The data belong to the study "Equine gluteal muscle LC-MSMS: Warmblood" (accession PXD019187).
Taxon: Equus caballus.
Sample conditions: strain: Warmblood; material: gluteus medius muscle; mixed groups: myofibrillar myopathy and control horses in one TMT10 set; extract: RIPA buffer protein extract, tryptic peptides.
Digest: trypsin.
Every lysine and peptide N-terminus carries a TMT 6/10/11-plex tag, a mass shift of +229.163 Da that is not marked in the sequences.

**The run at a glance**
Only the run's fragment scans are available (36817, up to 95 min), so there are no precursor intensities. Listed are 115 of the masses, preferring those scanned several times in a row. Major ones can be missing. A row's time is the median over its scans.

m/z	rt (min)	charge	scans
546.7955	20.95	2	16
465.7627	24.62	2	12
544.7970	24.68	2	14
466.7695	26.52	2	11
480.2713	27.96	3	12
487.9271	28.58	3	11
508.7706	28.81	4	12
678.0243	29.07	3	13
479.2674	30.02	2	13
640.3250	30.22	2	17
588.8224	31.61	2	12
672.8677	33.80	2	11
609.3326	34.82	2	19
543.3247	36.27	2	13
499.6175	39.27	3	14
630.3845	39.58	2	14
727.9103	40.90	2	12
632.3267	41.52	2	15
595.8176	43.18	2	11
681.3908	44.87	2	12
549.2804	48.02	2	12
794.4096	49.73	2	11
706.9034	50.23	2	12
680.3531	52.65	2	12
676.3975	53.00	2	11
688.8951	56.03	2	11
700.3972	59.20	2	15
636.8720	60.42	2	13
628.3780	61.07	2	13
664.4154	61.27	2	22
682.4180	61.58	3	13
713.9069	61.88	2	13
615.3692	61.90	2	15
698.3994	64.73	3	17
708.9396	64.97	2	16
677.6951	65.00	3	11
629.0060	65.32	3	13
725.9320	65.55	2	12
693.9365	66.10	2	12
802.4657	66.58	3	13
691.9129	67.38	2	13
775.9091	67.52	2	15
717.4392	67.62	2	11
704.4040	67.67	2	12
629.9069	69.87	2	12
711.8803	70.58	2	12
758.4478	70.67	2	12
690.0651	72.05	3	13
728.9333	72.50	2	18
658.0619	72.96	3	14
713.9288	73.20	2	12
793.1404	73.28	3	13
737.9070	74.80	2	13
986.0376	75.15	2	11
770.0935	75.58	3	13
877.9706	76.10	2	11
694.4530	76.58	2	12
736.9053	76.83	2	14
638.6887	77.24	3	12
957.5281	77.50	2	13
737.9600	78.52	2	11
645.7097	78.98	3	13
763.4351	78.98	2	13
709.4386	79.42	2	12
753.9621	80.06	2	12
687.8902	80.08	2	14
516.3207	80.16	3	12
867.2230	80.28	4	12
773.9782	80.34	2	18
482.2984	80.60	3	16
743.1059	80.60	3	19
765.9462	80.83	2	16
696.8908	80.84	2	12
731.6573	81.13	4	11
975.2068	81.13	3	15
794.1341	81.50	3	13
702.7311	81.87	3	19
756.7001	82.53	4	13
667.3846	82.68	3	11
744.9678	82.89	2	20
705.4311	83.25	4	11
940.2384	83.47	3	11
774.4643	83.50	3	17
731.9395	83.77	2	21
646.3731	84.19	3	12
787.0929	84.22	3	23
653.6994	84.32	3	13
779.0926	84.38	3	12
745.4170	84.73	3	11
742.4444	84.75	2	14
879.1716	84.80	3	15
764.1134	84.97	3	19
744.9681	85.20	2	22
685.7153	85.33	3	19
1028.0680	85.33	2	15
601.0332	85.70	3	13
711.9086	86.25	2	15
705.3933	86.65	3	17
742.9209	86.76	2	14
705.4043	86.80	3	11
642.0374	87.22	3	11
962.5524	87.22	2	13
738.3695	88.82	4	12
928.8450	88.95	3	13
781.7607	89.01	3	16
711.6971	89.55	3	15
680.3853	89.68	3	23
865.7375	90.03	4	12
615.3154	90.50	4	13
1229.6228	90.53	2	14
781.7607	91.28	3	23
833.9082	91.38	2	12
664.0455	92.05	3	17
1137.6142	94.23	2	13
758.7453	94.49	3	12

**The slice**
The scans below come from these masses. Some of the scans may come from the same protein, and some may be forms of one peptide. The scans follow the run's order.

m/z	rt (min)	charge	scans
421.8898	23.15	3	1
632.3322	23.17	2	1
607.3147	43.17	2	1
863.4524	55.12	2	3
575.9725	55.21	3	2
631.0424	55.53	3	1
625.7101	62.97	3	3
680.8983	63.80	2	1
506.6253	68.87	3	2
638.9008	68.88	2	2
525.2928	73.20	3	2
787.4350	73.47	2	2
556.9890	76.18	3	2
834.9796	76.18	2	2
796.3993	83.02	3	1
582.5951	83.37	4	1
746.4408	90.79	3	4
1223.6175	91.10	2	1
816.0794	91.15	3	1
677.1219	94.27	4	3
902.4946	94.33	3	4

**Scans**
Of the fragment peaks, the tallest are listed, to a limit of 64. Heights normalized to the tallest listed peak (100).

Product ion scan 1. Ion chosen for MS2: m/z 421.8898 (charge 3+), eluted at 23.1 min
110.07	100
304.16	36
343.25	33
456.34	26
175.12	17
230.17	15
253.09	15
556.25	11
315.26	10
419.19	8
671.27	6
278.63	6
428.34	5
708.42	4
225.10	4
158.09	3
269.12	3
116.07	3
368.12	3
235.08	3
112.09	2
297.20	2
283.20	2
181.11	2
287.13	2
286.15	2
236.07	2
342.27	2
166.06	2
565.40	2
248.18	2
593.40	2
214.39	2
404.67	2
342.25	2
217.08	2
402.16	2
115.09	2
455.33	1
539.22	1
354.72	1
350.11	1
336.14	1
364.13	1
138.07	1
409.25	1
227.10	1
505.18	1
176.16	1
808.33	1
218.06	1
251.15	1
Fragment annotation:
ion	m/z
y1+ +R	175.12
y2+ +E	304.16
y3+ +D	419.19
y4+ +H	556.25
y4++	278.63
y5+ +D	671.27
y5++	336.14
y6+ +H	808.33
y6++	404.67
b1+ +L	343.25
b2+ +L	456.34
b3+ +H	593.40
b3++	297.20
b4+ +D	708.42
b4++	354.72
y1-NH3+	158.09
y2-H2O+	286.15
y2-NH3+	287.13
y3-NH3+	402.16
y4-NH3+	539.22
a1+	315.26
a2+	428.34
a3+	565.40
internal-HD-CO	225.10
internal-LH	251.15
internal-HD	253.09
internal-DHD	368.12
internal-HDHD	505.18
immonium H	110.07
immonium R-NH3	112.09
tag ion	230.17
Likeliest peptide: LLHDHDER
P(correct): 99%

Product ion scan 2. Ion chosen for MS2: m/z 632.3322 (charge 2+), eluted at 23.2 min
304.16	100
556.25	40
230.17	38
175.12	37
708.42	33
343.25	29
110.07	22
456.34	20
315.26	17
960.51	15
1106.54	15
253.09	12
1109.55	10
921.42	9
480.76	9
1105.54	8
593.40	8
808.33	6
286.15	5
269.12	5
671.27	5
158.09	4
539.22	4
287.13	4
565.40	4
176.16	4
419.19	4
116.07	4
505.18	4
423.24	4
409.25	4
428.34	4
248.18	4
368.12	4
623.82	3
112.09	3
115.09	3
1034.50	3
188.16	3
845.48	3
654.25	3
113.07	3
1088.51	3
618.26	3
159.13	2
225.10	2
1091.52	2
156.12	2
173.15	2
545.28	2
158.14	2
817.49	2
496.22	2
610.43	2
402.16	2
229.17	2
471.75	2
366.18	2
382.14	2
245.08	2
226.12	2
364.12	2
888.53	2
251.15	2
The same neutral mass as scan 1, in a different charge state and at about the same time. Shared peaks include scan 1's b3+, b4+, y1+, y2+, y3+, y4+, y5+ and y6+.
Fragment annotation:
ion	m/z
y1+ +R	175.12
y2+ +E	304.16
y3+ +D	419.19
y4+ +H	556.25
y5+ +D	671.27
y6+ +H	808.33
y7+ +L	921.42
b1+ +L	343.25
b2+ +L	456.34
b3+ +H	593.40
b4+ +D	708.42
b5+ +H	845.48
b5++	423.24
b6+ +D	960.51
b6++	480.76
b7++ +E	545.28
y1-NH3+	158.09
y2-H2O+	286.15
y2-NH3+	287.13
y3-NH3+	402.16
y4-NH3+	539.22
y5-NH3+	654.25
b6-H2O++	471.75
a1+	315.26
a2+	428.34
a3+	565.40
a5+	817.49
parent-NH3++	623.82
internal-HD-CO	225.10
internal-DE	245.08
internal-LH	251.15
internal-HD	253.09
internal-HDE-H2O	364.12
internal-LHD	366.18
internal-DHD	368.12
internal-HDE	382.14
internal-HDHD	505.18
immonium H	110.07
immonium R-NH3	112.09
tag ion	230.17
Likeliest peptide: LLHDHDER
P(correct): 99%

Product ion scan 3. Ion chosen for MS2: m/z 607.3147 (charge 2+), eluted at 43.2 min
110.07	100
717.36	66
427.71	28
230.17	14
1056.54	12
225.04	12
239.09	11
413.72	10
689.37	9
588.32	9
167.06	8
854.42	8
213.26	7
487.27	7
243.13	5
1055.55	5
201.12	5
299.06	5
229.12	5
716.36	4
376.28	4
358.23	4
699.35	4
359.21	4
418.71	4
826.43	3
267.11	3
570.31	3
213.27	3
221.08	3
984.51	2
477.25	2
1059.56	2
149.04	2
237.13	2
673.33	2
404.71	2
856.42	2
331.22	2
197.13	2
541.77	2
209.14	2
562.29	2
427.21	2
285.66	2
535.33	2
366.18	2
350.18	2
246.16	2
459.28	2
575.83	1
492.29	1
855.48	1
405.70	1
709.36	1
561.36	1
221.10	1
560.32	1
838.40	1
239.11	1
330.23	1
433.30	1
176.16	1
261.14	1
Fragment annotation:
ion	m/z
y2+ +EL	261.14
b1+ +Q	358.23
b2+ +E	487.27
b3+ +T	588.32
b4+ +E	717.36
b5+ +H	854.42
b5++	427.71
b6++ +V	477.25
b7++ +E	541.77
y2-H2O+	243.13
y7-H2O+	838.40
b3-H2O+	570.31
b4-H2O+	699.35
b5-H2O++	418.71
a1+	330.23
a2+	459.28
a3+	560.32
a4+	689.37
a5+	826.43
internal-VE-CO	201.12
internal-HV-CO	209.14
internal-VE	229.12
internal-HV	237.13
internal-EH-CO	239.11
internal-EH	267.11
internal-EHV	366.18
immonium H	110.07
tag ion	230.17
Likeliest peptide: QETEHVEL
P(correct): 99%

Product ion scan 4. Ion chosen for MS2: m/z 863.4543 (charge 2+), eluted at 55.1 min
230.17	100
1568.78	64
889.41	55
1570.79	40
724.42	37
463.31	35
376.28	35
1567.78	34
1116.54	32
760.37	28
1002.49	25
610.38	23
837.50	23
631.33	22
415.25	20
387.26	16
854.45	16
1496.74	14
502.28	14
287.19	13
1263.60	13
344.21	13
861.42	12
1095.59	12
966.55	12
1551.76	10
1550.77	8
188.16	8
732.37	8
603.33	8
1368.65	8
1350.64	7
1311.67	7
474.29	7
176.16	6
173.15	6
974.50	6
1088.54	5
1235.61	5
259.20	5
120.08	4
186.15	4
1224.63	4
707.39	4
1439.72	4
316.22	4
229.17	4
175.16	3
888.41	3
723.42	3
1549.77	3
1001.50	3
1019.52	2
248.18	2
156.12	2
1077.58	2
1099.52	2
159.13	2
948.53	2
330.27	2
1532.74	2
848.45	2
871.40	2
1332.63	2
Fragment annotation:
ion	m/z
y1+ +K	376.28
y2+ +S	463.31
y3+ +F	610.38
y4+ +N	724.42
y5+ +I	837.50
y6+ +E	966.55
y7+ +E	1095.59
y8+ +E	1224.63
y9+ +S	1311.67
y11+ +GA	1439.72
b1+ +G	287.19
b2+ +G	344.21
b3+ +A	415.25
b4+ +S	502.28
b5+ +E	631.33
b6+ +E	760.37
b7+ +E	889.41
b8+ +I	1002.49
b9+ +N	1116.54
b10+ +F	1263.60
b11+ +S	1350.64
y4-NH3+	707.39
y6-H2O+	948.53
y7-H2O+	1077.58
b7-H2O+	871.40
b9-NH3+	1099.52
b11-H2O+	1332.63
a1+	259.20
a2+	316.22
a3+	387.26
a4+	474.29
a5+	603.33
a6+	732.37
a7+	861.42
a8+	974.50
a9+	1088.54
a10+	1235.61
parent-H2O++	854.45
immonium F	120.08
tag ion	230.17
Likeliest peptide: GGASEEEINFSK
P(correct): 99%

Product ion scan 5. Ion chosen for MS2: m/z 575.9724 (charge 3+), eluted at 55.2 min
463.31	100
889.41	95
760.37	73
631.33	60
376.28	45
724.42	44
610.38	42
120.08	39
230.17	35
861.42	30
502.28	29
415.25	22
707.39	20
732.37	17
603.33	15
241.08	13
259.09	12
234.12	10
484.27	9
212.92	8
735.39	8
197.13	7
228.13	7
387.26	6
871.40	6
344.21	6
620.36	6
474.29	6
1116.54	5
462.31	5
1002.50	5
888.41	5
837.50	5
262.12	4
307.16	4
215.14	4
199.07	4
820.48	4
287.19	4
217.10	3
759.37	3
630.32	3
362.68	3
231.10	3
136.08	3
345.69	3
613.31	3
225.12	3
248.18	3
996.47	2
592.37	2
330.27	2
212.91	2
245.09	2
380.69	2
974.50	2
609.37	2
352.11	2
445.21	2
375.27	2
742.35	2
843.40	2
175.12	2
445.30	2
The same neutral mass as scan 4, in a different charge state and at about the same time. Recurring here: that scan's b7+, b8+, b9+, y1+, y2+, y3+, y4+ and y5+.
Fragment annotation:
ion	m/z
y1+ +K	376.28
y2+ +S	463.31
y3+ +F	610.38
y4+ +N	724.42
y5+ +I	837.50
b1+ +G	287.19
b2+ +G	344.21
b3+ +A	415.25
b4+ +S	502.28
b5+ +E	631.33
b6+ +E	760.37
b7+ +E	889.41
b8+ +I	1002.50
b9+ +N	1116.54
y2-H2O+	445.30
y3-H2O+	592.37
y4-NH3+	707.39
y5-NH3+	820.48
b4-H2O+	484.27
b5-H2O+	613.31
b6-H2O+	742.35
b7-H2O+	871.40
a3+	387.26
a4+	474.29
a5+	603.33
a6+	732.37
a7+	861.42
a8+	974.50
internal-IN	228.13
internal-EE-CO	231.10
internal-NF-CO	234.12
internal-EE-H2O	241.08
internal-EE	259.09
internal-NF	262.12
immonium F	120.08
tag ion	230.17
Likeliest peptide: GGASEEEINFSK
P(correct): 99%

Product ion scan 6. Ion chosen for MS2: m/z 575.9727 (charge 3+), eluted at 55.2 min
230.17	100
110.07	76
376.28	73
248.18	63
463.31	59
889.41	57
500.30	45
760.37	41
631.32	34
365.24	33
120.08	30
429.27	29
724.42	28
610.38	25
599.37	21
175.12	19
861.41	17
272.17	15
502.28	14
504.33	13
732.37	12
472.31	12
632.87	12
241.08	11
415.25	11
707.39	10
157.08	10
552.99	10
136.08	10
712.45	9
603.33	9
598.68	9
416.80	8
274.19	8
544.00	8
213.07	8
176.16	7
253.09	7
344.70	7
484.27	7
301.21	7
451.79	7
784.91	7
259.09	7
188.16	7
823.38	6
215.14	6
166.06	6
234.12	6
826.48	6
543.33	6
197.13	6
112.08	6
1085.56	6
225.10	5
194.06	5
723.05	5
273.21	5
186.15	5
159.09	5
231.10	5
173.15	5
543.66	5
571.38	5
Same precursor as scan 5 and at about the same time. Shared peaks include that scan's b4+, b5+, b6+, b7+, y1+, y2+, y3+ and y4+.
Fragment annotation:
ion	m/z
y1+ +K	376.28
y2+ +S	463.31
y3+ +F	610.38
y4+ +N	724.42
b3+ +GGA	415.25
b4+ +S	502.28
b5+ +E	631.32
b6+ +E	760.37
b7+ +E	889.41
y4-NH3+	707.39
b4-H2O+	484.27
a5+	603.33
a6+	732.37
a7+	861.41
immonium F	120.08
tag ion	230.17
Likeliest peptide: GGASEEEINFSK
P(correct): 99%

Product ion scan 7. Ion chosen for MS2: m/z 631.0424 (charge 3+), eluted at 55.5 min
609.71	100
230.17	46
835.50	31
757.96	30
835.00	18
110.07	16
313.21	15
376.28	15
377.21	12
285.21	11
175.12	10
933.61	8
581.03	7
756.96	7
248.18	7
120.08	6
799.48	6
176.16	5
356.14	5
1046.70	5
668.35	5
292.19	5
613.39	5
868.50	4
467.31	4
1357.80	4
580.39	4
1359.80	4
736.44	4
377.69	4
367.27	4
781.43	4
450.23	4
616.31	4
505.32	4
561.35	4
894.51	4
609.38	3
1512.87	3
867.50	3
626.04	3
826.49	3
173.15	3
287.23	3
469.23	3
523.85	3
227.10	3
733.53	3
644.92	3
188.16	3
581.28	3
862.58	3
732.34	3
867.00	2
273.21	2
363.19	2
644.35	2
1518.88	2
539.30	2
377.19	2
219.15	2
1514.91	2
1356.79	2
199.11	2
Fragment annotation:
ion	m/z
y1+ +K	376.28
y2+ +K	733.53
y2++	367.27
y3+ +E	862.58
y4+ +A	933.61
y4++	467.31
y5+ +L	1046.70
y5++	523.85
y6++ +I	580.39
y7++ +E	644.92
y9+ +PE	1514.91
y9++	757.96
b1+ +M[+15.9949]	377.21
b4+ +PEE	732.34
b3-CH4SO+	539.30
b4-CH4SO+	668.35
b5-CH4SO+	781.43
b6-CH4SO+	894.51
parent-CH4SO+++	609.71
tag ion	230.17
Likeliest peptide: M[+15.9949]PEEILAEKK
P(correct): 99%

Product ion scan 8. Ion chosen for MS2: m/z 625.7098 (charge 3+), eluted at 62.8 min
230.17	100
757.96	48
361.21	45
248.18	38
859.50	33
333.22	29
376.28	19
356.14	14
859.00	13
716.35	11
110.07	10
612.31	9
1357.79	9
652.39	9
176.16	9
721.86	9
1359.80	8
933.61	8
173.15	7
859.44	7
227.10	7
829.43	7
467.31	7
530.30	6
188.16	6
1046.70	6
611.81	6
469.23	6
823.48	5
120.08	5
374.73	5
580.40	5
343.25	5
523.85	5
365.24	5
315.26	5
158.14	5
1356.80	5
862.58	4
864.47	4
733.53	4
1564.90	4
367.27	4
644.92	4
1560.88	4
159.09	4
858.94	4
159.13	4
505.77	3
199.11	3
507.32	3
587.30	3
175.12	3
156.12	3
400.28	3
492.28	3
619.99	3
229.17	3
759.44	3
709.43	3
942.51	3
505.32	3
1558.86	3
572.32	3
Compared with scan 7, this peptide measures about 16.00 Da lighter. The peaks in common include that scan's y3+, y4+, y4++, y5+, y5++, y6++, y7++ and y9++. Shifted by that mass: that scan's b1+ to 361.21, b4+ to 716.35.
Fragment annotation:
ion	m/z
y1+ +K	376.28
y2+ +K	733.53
y2++	367.27
y3+ +E	862.58
y4+ +A	933.61
y4++	467.31
y5+ +L	1046.70
y5++	523.85
y6++ +I	580.40
y7++ +E	644.92
y8++ +E	709.43
y9++ +P	757.96
b1+ +M	361.21
b3+ +PE	587.30
b4+ +E	716.35
b5+ +I	829.43
b6+ +L	942.51
a1+	333.22
internal-PEE	356.14
internal-PEEI	469.23
tag ion	230.17
Likeliest peptide: MPEEILAEKK
P(correct): 99%

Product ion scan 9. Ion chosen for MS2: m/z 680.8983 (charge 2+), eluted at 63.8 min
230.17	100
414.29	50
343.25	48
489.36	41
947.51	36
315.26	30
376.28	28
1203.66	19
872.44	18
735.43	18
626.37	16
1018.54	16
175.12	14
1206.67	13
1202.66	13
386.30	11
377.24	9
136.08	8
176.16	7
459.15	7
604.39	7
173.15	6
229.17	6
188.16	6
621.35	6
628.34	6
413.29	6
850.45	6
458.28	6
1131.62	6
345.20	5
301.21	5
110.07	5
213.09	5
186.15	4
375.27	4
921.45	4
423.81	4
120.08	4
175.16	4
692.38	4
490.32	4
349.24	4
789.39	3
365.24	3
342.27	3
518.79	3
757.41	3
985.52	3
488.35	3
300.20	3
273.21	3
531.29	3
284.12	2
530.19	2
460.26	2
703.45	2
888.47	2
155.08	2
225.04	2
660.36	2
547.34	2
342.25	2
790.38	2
Fragment annotation:
ion	m/z
y1+ +K	376.28
y2+ +L	489.36
y3+ +D	604.39
y4+ +M	735.43
y5+ +D	850.45
y6+ +P	947.51
y7+ +A	1018.54
b1+ +L	343.25
b2+ +A	414.29
b4+ +PD	626.37
b5+ +M	757.41
b6+ +D	872.44
b7+ +L	985.52
a1+	315.26
a2+	386.30
internal-PD	213.09
internal-APD	284.12
internal-PDMD	459.15
tag ion	230.17
Likeliest peptide: LAPDMDLK
P(correct): 99%

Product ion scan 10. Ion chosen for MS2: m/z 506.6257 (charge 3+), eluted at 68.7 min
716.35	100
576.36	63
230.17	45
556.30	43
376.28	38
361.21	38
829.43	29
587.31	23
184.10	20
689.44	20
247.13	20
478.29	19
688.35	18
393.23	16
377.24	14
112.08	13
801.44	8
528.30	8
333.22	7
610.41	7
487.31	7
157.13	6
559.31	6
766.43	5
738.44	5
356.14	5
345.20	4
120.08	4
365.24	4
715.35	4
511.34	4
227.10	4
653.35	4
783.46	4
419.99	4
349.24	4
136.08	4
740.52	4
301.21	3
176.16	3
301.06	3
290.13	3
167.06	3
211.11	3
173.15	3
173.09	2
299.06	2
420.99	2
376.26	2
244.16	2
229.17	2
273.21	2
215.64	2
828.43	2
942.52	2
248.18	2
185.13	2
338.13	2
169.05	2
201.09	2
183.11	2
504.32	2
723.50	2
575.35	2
Relative to scan 8, this peptide measures about 357.25 Da lighter. Recurring here: scan 8's b1+, b3+, b4+, b5+, b6+ and y1+. Moved by the same mass: that scan's y4+ to 576.36 (y3+ here), y5+ to 689.44 (y4+ here).
Fragment annotation:
ion	m/z
y1+ +K	376.28
y3+ +AE	576.36
y4+ +L	689.44
b1+ +M	361.21
b3+ +PE	587.31
b4+ +E	716.35
b5+ +I	829.43
b6+ +L	942.52
y2-H2O+	487.31
y2-H2O++	244.16
a1+	333.22
a3+	559.31
a4+	688.35
a5+	801.44
internal-LA-CO	157.13
internal-AE-CO	173.09
internal-LA	185.13
internal-AE	201.09
internal-PE	227.10
internal-PEE-H2O	338.13
internal-PEE	356.14
internal-PEEILA	653.35
tag ion	230.17
Likeliest peptide: MPEEILAEK
P(correct): 99%

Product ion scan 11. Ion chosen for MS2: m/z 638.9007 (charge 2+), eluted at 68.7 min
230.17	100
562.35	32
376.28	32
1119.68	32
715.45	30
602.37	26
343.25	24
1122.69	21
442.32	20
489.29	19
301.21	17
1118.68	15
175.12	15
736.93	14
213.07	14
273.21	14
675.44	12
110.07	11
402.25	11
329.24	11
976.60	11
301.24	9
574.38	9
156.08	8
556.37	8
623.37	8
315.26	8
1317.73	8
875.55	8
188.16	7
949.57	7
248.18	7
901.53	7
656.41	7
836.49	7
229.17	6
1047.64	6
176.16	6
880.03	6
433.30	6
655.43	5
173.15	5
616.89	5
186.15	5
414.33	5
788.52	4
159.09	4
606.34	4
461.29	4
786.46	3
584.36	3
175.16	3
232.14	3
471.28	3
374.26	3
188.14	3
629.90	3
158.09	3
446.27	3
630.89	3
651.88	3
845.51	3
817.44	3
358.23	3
Fragment annotation:
ion	m/z
y1+ +K	376.28
y2+ +W	562.35
y3+ +L	675.44
y4+ +L	788.52
y5+ +S	875.55
y6+ +T	976.60
b1+ +A	301.21
b2+ +T	402.25
b3+ +S	489.29
b4+ +L	602.37
b5+ +L	715.45
b6+ +W	901.53
b3-H2O+	471.28
b4-H2O+	584.36
a1+	273.21
a2+	374.26
a3+	461.29
a4+	574.38
parent-H2O++	629.90
immonium W	159.09
tag ion	230.17
Likeliest peptide: ATSLLWK
P(correct): 99%

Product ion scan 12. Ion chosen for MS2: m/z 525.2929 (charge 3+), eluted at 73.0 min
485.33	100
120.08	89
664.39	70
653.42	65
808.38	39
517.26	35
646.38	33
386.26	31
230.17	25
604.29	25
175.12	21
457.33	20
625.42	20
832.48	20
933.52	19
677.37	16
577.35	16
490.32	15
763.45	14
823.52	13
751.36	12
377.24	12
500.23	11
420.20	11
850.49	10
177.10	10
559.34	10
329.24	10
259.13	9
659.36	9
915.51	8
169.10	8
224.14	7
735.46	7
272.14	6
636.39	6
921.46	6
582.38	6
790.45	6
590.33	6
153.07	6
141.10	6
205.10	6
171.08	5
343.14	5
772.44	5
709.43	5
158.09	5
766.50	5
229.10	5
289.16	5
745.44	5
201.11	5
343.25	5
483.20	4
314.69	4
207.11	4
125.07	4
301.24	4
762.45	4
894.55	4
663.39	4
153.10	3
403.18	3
Fragment annotation:
ion	m/z
y1+ +R	175.12
y2+ +N	289.16
y3+ +M	420.20
y4+ +P	517.26
y4++	259.13
y5+ +S	604.29
y6+ +F	751.36
y7+ +G	808.38
y8+ +L	921.46
b1+ +V	329.24
b2+ +G	386.26
b3+ +V	485.33
b4+ +P	582.38
b5+ +A	653.42
b6+ +L	766.50
b7+ +G	823.52
y1-NH3+	158.09
y2-NH3+	272.14
y3-NH3+	403.18
y4-NH3+	500.23
a1+	301.24
a3+	457.33
a5+	625.42
internal-PA-CO	141.10
internal-PA	169.10
internal-GF-CO	177.10
internal-PM-CO	201.11
internal-GF	205.10
internal-PM	229.10
internal-PMN	343.14
immonium F	120.08
tag ion	230.17
Likeliest peptide: VGVPALGFSPMNR
P(correct): 99%

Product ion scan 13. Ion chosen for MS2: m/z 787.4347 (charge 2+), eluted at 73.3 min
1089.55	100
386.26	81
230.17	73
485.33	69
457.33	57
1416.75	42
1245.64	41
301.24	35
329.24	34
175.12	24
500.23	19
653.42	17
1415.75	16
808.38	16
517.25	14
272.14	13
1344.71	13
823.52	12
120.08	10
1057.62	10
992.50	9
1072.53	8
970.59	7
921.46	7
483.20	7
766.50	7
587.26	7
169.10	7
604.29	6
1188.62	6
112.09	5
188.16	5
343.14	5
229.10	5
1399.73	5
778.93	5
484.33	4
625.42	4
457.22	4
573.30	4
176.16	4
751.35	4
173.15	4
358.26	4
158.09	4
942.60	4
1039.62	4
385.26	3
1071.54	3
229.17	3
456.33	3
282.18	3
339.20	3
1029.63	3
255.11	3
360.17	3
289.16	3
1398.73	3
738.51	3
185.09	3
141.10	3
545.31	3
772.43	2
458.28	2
Same neutral mass as scan 12, in a different charge state and at about the same time. The peaks in common include scan 12's b7+, y1+, y2+, y4+, y5+, y6+, y7+ and y8+.
Fragment annotation:
ion	m/z
y1+ +R	175.12
y2+ +N	289.16
y4+ +PM	517.25
y5+ +S	604.29
y6+ +F	751.35
y7+ +G	808.38
y8+ +L	921.46
y9+ +A	992.50
y10+ +P	1089.55
y11+ +V	1188.62
y12+ +G	1245.64
b1+ +V	329.24
b2+ +G	386.26
b3+ +V	485.33
b5+ +PA	653.42
b6+ +L	766.50
b7+ +G	823.52
b8+ +F	970.59
b9+ +S	1057.62
y1-NH3+	158.09
y2-NH3+	272.14
y4-NH3+	500.23
y5-NH3+	587.26
y10-H2O+	1071.54
y10-NH3+	1072.53
b9-H2O+	1039.62
a1+	301.24
a2+	358.26
a3+	457.33
a5+	625.42
a6+	738.51
a8+	942.60
a9+	1029.63
parent-NH3++	778.93
internal-PA-CO	141.10
internal-PA	169.10
internal-SP	185.09
internal-PM	229.10
internal-PAL	282.18
internal-PALG	339.20
internal-PMN	343.14
internal-PALGFS	573.30
immonium R-NH3	112.09
immonium F	120.08
tag ion	230.17
Likeliest peptide: VGVPALGFSPMNR
P(correct): 99%

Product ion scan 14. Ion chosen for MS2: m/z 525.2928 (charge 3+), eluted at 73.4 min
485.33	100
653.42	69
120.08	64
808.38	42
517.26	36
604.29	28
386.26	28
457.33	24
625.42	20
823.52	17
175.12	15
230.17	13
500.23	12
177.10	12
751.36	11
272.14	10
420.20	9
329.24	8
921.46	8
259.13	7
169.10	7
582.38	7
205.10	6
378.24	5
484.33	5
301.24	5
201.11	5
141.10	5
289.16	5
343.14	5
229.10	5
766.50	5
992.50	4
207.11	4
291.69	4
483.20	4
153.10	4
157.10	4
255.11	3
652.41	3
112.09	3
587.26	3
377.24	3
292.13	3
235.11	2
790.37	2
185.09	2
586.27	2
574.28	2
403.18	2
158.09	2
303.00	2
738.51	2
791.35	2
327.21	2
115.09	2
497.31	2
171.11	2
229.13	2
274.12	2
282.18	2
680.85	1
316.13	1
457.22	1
The same precursor as scan 12 and at about the same time. Shared peaks include scan 12's y2+, y3+, y4+, y4++, y5+, y6+, y7+ and y8+.
Fragment annotation:
ion	m/z
y1+ +R	175.12
y2+ +N	289.16
y3+ +M	420.20
y4+ +P	517.26
y4++	259.13
y5+ +S	604.29
y6+ +F	751.36
y7+ +G	808.38
y8+ +L	921.46
y9+ +A	992.50
b1+ +V	329.24
b2+ +G	386.26
b3+ +V	485.33
b4+ +P	582.38
b5+ +A	653.42
b6+ +L	766.50
b7+ +G	823.52
y1-NH3+	158.09
y2-NH3+	272.14
y3-NH3+	403.18
y4-NH3+	500.23
y5-H2O+	586.27
y5-NH3+	587.26
y7-H2O+	790.37
y7-NH3+	791.35
a1+	301.24
a3+	457.33
a5+	625.42
a6+	738.51
internal-PA-CO	141.10
internal-GV	157.10
internal-PA	169.10
internal-LG	171.11
internal-GF-CO	177.10
internal-SP	185.09
internal-PM-CO	201.11
internal-GF	205.10
internal-FS-CO	207.11
internal-PM	229.10
internal-FS	235.11
internal-GFS-H2O	274.12
internal-PAL	282.18
internal-GFS	292.13
internal-SPM	316.13
internal-PMN	343.14
immonium R-NH3	112.09
immonium F	120.08
tag ion	230.17
Likeliest peptide: VGVPALGFSPMNR
P(correct): 99%

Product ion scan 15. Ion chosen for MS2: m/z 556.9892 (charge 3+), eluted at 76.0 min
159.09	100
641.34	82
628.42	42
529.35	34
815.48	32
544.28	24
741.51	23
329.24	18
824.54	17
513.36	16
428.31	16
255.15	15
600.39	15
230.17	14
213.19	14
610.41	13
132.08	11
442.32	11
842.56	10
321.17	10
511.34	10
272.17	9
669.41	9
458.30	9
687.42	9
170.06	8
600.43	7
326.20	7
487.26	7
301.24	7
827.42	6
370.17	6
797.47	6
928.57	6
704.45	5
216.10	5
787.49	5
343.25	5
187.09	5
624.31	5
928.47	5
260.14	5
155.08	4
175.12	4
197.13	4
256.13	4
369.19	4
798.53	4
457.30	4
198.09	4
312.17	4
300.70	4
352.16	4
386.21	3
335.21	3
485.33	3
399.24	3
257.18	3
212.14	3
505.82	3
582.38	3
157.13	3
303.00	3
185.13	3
Fragment annotation:
ion	m/z
y1+ +R	175.12
y2+ +P	272.17
y3+ +N	386.21
y4+ +T	487.26
y5+ +G	544.28
y6+ +P	641.34
y6++	321.17
y7+ +W	827.42
y8+ +T	928.47
b1+ +V	329.24
b2+ +V	428.31
b3+ +T	529.35
b4+ +V	628.42
b5+ +L	741.51
b6+ +T	842.56
y2-NH3+	255.15
y3-NH3+	369.19
y6-NH3+	624.31
y6-H2O++	312.17
b3-H2O+	511.34
b4-H2O+	610.41
b6-H2O+	824.54
a1+	301.24
a4+	600.43
internal-PG	155.08
internal-TN-H2O	198.09
internal-TN	216.10
internal-PGT	256.13
internal-PGTN	370.17
immonium W	159.09
tag ion	230.17
Likeliest peptide: VVTVLTWPGTNPR
P(correct): 99%

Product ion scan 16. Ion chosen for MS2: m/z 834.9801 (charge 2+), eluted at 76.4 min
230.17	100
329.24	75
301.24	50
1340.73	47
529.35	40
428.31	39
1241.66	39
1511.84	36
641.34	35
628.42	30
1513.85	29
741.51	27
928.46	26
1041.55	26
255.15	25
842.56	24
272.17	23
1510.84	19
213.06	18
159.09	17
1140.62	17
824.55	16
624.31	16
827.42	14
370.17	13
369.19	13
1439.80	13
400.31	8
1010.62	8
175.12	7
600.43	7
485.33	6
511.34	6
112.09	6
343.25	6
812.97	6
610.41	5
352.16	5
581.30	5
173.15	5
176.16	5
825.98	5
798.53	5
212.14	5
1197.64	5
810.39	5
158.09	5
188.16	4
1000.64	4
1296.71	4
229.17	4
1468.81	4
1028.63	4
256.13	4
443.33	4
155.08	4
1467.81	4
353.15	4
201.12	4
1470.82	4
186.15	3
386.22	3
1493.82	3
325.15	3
Same neutral mass as scan 15, in a different charge state and at about the same time. The peaks in common include that scan's b5+, b6+, y1+, y2+, y3+, y6+, y7+ and y8+.
Fragment annotation:
ion	m/z
y1+ +R	175.12
y2+ +P	272.17
y3+ +N	386.22
y6+ +PGT	641.34
y7+ +W	827.42
y8+ +T	928.46
y9+ +L	1041.55
y10+ +V	1140.62
y11+ +T	1241.66
y12+ +V	1340.73
b1+ +V	329.24
b2+ +V	428.31
b3+ +T	529.35
b4+ +V	628.42
b5+ +L	741.51
b6+ +T	842.56
b7+ +W	1028.63
y1-NH3+	158.09
y2-NH3+	255.15
y3-NH3+	369.19
y6-NH3+	624.31
y7-NH3+	810.39
b3-H2O+	511.34
b4-H2O+	610.41
b6-H2O+	824.55
b7-H2O+	1010.62
a1+	301.24
a2+	400.31
a4+	600.43
a7+	1000.64
parent-H2O++	825.98
internal-PG	155.08
internal-VT	201.12
internal-PGT	256.13
internal-PGTN	370.17
immonium R-NH3	112.09
immonium W	159.09
tag ion	230.17
Likeliest peptide: VVTVLTWPGTNPR
P(correct): 99%

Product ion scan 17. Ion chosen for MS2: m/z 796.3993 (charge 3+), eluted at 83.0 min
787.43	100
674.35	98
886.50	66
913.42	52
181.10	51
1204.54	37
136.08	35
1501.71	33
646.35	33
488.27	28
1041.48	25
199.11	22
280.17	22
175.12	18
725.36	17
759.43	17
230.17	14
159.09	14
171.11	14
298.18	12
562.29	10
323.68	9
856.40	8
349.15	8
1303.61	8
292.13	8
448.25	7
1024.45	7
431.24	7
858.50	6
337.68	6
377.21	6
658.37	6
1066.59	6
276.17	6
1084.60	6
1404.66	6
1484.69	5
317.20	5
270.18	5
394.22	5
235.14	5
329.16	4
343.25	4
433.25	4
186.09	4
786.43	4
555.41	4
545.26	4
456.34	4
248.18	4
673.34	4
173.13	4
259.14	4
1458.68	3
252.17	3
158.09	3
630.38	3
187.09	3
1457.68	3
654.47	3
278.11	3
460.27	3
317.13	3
Fragment annotation:
ion	m/z
y1+ +R	175.12
y2+ +T	276.17
y3+ +T	377.21
y4+ +A	448.25
y5+ +N	562.29
y6+ +Y	725.36
y7+ +M	856.40
y8+ +G	913.42
y9+ +Q	1041.48
y10+ +Y	1204.54
y11+ +V	1303.61
y12+ +T	1404.66
y13+ +P	1501.71
b1+ +S	317.20
b2+ +N	431.24
b3+ +G	488.27
b4+ +W	674.35
b5+ +I	787.43
b6+ +V	886.50
b8+ +PT	1084.60
y1-NH3+	158.09
y2-NH3+	259.14
y5-NH3+	545.26
y9-NH3+	1024.45
y13-NH3+	1484.69
b8-H2O+	1066.59
a3+	460.27
a4+	646.35
a5+	759.43
a6+	858.50
internal-PT-CO	171.11
internal-PT-H2O	181.10
internal-QG	186.09
internal-PT	199.11
internal-YN	278.11
internal-VPT-H2O	280.17
internal-YQ	292.13
internal-VPT	298.18
internal-QGM	317.13
internal-YQG	349.15
immonium Y	136.08
immonium W	159.09
tag ion	230.17
Likeliest peptide: SNGWIVPTVYQGMYNATTR
P(correct): 99%

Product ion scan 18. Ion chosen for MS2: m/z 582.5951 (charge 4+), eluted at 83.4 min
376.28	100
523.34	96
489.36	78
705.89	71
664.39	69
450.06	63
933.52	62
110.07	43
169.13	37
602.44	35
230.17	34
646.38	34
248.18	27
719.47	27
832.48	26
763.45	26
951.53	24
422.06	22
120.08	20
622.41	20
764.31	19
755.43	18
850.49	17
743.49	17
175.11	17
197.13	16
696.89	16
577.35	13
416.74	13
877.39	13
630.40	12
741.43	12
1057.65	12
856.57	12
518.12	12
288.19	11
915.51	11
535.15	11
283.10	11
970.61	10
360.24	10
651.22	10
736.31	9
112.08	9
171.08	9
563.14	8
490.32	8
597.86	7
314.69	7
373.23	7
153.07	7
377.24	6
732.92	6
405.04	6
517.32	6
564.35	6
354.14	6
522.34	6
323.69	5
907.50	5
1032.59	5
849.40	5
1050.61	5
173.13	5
Fragment annotation:
ion	m/z
y1+ +K	376.28
y2+ +F	523.34
y3+ +V	622.41
y4+ +P	719.47
y4++	360.24
b3+ +LSS	517.32
b4+ +L	630.40
b5+ +L	743.49
b6+ +L	856.57
b7+ +N	970.61
b8+ +S	1057.65
b9++ +H	597.86
b11++ +TD	705.89
b12++ +V	755.43
b11-H2O++	696.89
internal-HTD	354.14
immonium H	110.07
immonium F	120.08
tag ion	230.17
Likeliest peptide: LSSLLLNSHTDVVPVFK
P(correct): 99%

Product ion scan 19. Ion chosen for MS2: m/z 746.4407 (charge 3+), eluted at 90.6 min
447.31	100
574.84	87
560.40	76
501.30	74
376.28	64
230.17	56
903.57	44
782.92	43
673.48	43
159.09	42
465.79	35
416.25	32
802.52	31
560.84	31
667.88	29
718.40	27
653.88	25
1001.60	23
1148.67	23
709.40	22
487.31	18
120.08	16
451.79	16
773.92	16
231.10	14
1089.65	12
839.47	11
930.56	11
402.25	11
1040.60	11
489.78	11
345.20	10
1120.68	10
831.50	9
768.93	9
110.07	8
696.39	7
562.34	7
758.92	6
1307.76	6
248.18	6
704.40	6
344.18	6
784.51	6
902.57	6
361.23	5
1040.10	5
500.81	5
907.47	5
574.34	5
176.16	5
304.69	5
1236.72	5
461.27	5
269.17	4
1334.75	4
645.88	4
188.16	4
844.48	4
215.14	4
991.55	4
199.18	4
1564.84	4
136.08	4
Fragment annotation:
ion	m/z
y1+ +K	376.28
y2+ +A	447.31
y3+ +L	560.40
y4+ +L	673.48
y5+ +E	802.52
y6+ +T	903.57
y7+ +W	1089.65
y8+ +F	1236.72
y9+ +A	1307.76
b1+ +D	345.20
b3+ +KE	831.50
b3++	416.25
b4+ +V	930.56
b4++	465.79
b5+ +A	1001.60
b5++	501.30
b6+ +F	1148.67
b6++	574.84
b7+ +W	1334.75
b7++	667.88
b8++ +T	718.40
b9+ +E	1564.84
b9++	782.92
b10++ +L	839.47
y5-H2O+	784.51
b8-H2O++	709.40
b9-H2O++	773.92
a4+	902.57
a6+	1120.68
internal-TE	231.10
internal-TEL	344.18
internal-KE	487.31
immonium F	120.08
immonium W	159.09
tag ion	230.17
Likeliest peptide: DKEVAFWTELLAK
P(correct): 99%

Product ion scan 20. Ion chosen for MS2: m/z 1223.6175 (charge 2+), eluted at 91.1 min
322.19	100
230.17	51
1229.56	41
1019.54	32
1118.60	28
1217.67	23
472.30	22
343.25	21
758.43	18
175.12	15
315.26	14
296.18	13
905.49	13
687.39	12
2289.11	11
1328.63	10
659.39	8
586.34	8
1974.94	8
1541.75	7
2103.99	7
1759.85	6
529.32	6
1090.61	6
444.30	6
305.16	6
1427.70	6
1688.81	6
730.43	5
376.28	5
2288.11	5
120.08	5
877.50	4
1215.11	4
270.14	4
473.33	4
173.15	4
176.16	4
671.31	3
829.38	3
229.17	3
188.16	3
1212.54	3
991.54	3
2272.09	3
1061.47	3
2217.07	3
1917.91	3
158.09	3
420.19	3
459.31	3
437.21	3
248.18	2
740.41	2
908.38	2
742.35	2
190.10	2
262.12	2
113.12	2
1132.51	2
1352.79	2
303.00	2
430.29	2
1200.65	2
Fragment annotation:
ion	m/z
y1+ +R	175.12
y2+ +F	322.19
y3+ +D	437.21
y5+ +SF	671.31
y6+ +A	742.35
y7+ +S	829.38
y9+ +TM	1061.47
y10+ +A	1132.51
y11+ +P	1229.56
y12+ +V	1328.63
y13+ +V	1427.70
y14+ +N	1541.75
y15+ +F	1688.81
y16+ +A	1759.85
y18+ +GT	1917.91
y19+ +G	1974.94
y20+ +E	2103.99
b1+ +L	343.25
b2+ +E	472.30
b3+ +G	529.32
b4+ +G	586.34
b5+ +T	687.39
b6+ +A	758.43
b7+ +F	905.49
b8+ +N	1019.54
b9+ +V	1118.60
b10+ +V	1217.67
y1-NH3+	158.09
y2-NH3+	305.16
y3-NH3+	420.19
y11-NH3+	1212.54
b6-H2O+	740.41
b10-NH3+	1200.65
a1+	315.26
a2+	444.30
a5+	659.39
a6+	730.43
a7+	877.50
a8+	991.54
a9+	1090.61
parent-NH3++	1215.11
internal-FN	262.12
internal-PAT	270.14
immonium F	120.08
tag ion	230.17
Likeliest peptide: LEGGTAFNVVPATMSASFDFR
P(correct): 99%

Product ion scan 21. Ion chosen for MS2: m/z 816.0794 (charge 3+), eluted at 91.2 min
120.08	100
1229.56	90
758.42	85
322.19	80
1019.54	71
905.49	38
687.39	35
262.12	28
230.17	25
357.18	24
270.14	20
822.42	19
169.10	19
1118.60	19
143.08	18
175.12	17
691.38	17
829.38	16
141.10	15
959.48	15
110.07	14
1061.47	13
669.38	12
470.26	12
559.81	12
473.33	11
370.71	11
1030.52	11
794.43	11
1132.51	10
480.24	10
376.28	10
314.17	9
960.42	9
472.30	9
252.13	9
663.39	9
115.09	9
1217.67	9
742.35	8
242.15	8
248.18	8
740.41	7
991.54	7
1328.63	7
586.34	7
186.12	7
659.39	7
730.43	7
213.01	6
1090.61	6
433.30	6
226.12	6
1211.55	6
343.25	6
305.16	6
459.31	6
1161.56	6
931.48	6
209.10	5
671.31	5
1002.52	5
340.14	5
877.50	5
Same neutral mass as scan 20, in a different charge state and at about the same time. The peaks in common include that scan's y2+, y5+, y6+, y7+, y9+, y10+, y11+ and y12+.
Fragment annotation:
ion	m/z
y1+ +R	175.12
y2+ +F	322.19
y5+ +SFD	671.31
y6+ +A	742.35
y7+ +S	829.38
y8+ +M	960.42
y9+ +T	1061.47
y10+ +A	1132.51
y11+ +P	1229.56
y12+ +V	1328.63
b1+ +L	343.25
b2+ +E	472.30
b4+ +GG	586.34
b5+ +T	687.39
b6+ +A	758.42
b7+ +F	905.49
b8+ +N	1019.54
b9+ +V	1118.60
b10+ +V	1217.67
y2-NH3+	305.16
y11-H2O+	1211.55
b5-H2O+	669.38
b6-H2O+	740.41
a5+	659.39
a6+	730.43
a7+	877.50
a8+	991.54
a9+	1090.61
internal-PA-CO	141.10
internal-PA	169.10
internal-PAT-H2O	252.13
internal-FN	262.12
internal-PAT	270.14
immonium F	120.08
tag ion	230.17
Likeliest peptide: LEGGTAFNVVPATMSASFDFR
P(correct): 99%

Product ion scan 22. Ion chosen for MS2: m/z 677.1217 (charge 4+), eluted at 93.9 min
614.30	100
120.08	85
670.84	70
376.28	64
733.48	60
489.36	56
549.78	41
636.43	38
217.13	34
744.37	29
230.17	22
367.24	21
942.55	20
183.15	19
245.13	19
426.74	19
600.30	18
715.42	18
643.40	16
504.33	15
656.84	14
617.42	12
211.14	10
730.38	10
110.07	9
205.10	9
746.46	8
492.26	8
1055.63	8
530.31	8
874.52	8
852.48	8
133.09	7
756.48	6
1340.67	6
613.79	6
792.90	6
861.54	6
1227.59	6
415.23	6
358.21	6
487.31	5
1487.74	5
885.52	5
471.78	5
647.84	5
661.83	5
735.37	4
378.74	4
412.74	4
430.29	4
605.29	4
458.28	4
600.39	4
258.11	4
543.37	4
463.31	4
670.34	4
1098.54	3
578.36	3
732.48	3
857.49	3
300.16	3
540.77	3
Fragment annotation:
ion	m/z
y1+ +K	376.28
y2+ +L	489.36
y3+ +F	636.43
y4+ +P	733.48
y4++	367.24
y6+ +GA	861.54
b2+ +TV	430.29
b3+ +I	543.37
b4+ +G	600.39
b5+ +D	715.42
b6+ +H	852.48
b6++	426.74
b7++ +M	492.26
b8+ +D	1098.54
b8++	549.78
b9+ +E	1227.59
b9++	614.30
b10+ +L	1340.67
b10++	670.84
b11+ +F	1487.74
b11++	744.37
b12++ +P	792.90
b8-H2O++	540.77
b9-H2O++	605.29
b10-H2O++	661.83
b11-H2O++	735.37
internal-PL-CO	183.15
internal-FG	205.10
internal-PL	211.14
internal-FP-CO	217.13
internal-FP	245.13
internal-LFP	358.21
internal-PLFG	415.23
immonium H	110.07
immonium F	120.08
tag ion	230.17
Likeliest peptide: TVIGDHMDELFPLFGAPFLK
P(correct): 99%

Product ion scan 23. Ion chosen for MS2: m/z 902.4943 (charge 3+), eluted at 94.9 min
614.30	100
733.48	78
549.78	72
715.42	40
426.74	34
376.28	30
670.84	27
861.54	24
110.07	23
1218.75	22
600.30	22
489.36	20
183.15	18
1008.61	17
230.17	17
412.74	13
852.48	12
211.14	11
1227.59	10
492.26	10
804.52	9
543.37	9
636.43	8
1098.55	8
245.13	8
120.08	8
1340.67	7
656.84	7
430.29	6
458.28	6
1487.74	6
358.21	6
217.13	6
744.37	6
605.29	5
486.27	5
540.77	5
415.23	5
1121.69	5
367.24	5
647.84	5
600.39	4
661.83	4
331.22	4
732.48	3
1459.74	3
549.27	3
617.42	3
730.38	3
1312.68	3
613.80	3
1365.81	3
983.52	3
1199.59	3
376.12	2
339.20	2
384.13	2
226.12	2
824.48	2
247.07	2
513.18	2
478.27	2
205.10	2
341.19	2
The same neutral mass as scan 22, at another charge. Shared peaks include that scan's b11+, b11++, y1+, y2+, y3+, y4+, y4++ and y6+.
Fragment annotation:
ion	m/z
y1+ +K	376.28
y2+ +L	489.36
y3+ +F	636.43
y4+ +P	733.48
y4++	367.24
y5+ +A	804.52
y6+ +G	861.54
y7+ +F	1008.61
y8+ +L	1121.69
y9+ +P	1218.75
y10+ +F	1365.81
b1+ +T	331.22
b2+ +V	430.29
b3+ +I	543.37
b4+ +G	600.39
b5+ +D	715.42
b6+ +H	852.48
b6++	426.74
b7+ +M	983.52
b7++	492.26
b8+ +D	1098.55
b8++	549.78
b9+ +E	1227.59
b9++	614.30
b10+ +L	1340.67
b10++	670.84
b11+ +F	1487.74
b11++	744.37
b8-H2O++	540.77
b9-H2O++	605.29
b10-H2O++	661.83
a6+	824.48
a9+	1199.59
a10+	1312.68
a11+	1459.74
internal-PL-CO	183.15
internal-FG	205.10
internal-PL	211.14
internal-FP-CO	217.13
internal-GAP	226.12
internal-FP	245.13
internal-MD	247.07
internal-LFP	358.21
internal-MDE	376.12
internal-DHM	384.13
internal-PLFG	415.23
internal-PLFGA	486.27
internal-HMDE	513.18
immonium H	110.07
immonium F	120.08
tag ion	230.17
Likeliest peptide: TVIGDHMDELFPLFGAPFLK
P(correct): 99%

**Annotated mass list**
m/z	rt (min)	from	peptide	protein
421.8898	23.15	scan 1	LLHDHDER	ACY1
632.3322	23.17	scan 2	LLHDHDER	ACY1
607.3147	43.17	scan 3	QETEHVEL	Carboxylic ester hydrolase (A0A3Q2LAR7)
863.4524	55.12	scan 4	GGASEEEINFSK	Carboxylic ester hydrolase (A0A3Q2LAR7)
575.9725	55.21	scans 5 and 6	GGASEEEINFSK	Carboxylic ester hydrolase (A0A3Q2LAR7)
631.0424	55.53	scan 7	M[+15.9949]PEEILAEKK	Carboxylic ester hydrolase (A0A3Q2LAR7)
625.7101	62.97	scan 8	MPEEILAEKK	Carboxylic ester hydrolase (A0A3Q2LAR7)
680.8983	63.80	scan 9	LAPDMDLK	ACY1
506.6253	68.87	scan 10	MPEEILAEK	Carboxylic ester hydrolase (A0A3Q2LAR7)
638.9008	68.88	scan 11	ATSLLWK	Carboxylic ester hydrolase (A0A3Q2LAR7)
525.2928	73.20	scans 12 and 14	VGVPALGFSPMNR	ACY1
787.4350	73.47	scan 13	VGVPALGFSPMNR	ACY1
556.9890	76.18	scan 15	VVTVLTWPGTNPR	ACY1
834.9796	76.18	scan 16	VVTVLTWPGTNPR	ACY1
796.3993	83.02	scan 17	SNGWIVPTVYQGMYNATTR	a variant or close relative of NADP-dependent oxidoreductase domain-containing protein (A0A9L0T605)
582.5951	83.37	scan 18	LSSLLLNSHTDVVPVFK	ACY1
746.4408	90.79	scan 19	DKEVAFWTELLAK	Carboxylic ester hydrolase (A0A3Q2LAR7)
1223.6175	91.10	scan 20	LEGGTAFNVVPATMSASFDFR	ACY1
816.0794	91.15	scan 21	LEGGTAFNVVPATMSASFDFR	ACY1
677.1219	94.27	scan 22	TVIGDHMDELFPLFGAPFLK	Carboxylic ester hydrolase (A0A3Q2LAR7)
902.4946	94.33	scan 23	TVIGDHMDELFPLFGAPFLK	Carboxylic ester hydrolase (A0A3Q2LAR7)

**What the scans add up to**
- Scans 1, 2, 9, 12, 13, 14, 15, 16, 18, 20 and 21: 6 peptides of N-acyl-aliphatic-L-amino acid amidohydrolase (ACY1, F6R8T8). These scans cover residues 59-88, 256-284, 355-367 and 371-378 of its 408 residues.
- Scans 3, 4, 5, 6, 7, 8, 10, 11, 19, 22 and 23: 7 peptides of Carboxylic ester hydrolase (LOC100051065, A0A3Q2LAR7). These scans cover residues 330-339, 376-382, 461-492, 539-551 and 558-565 of its 565 residues.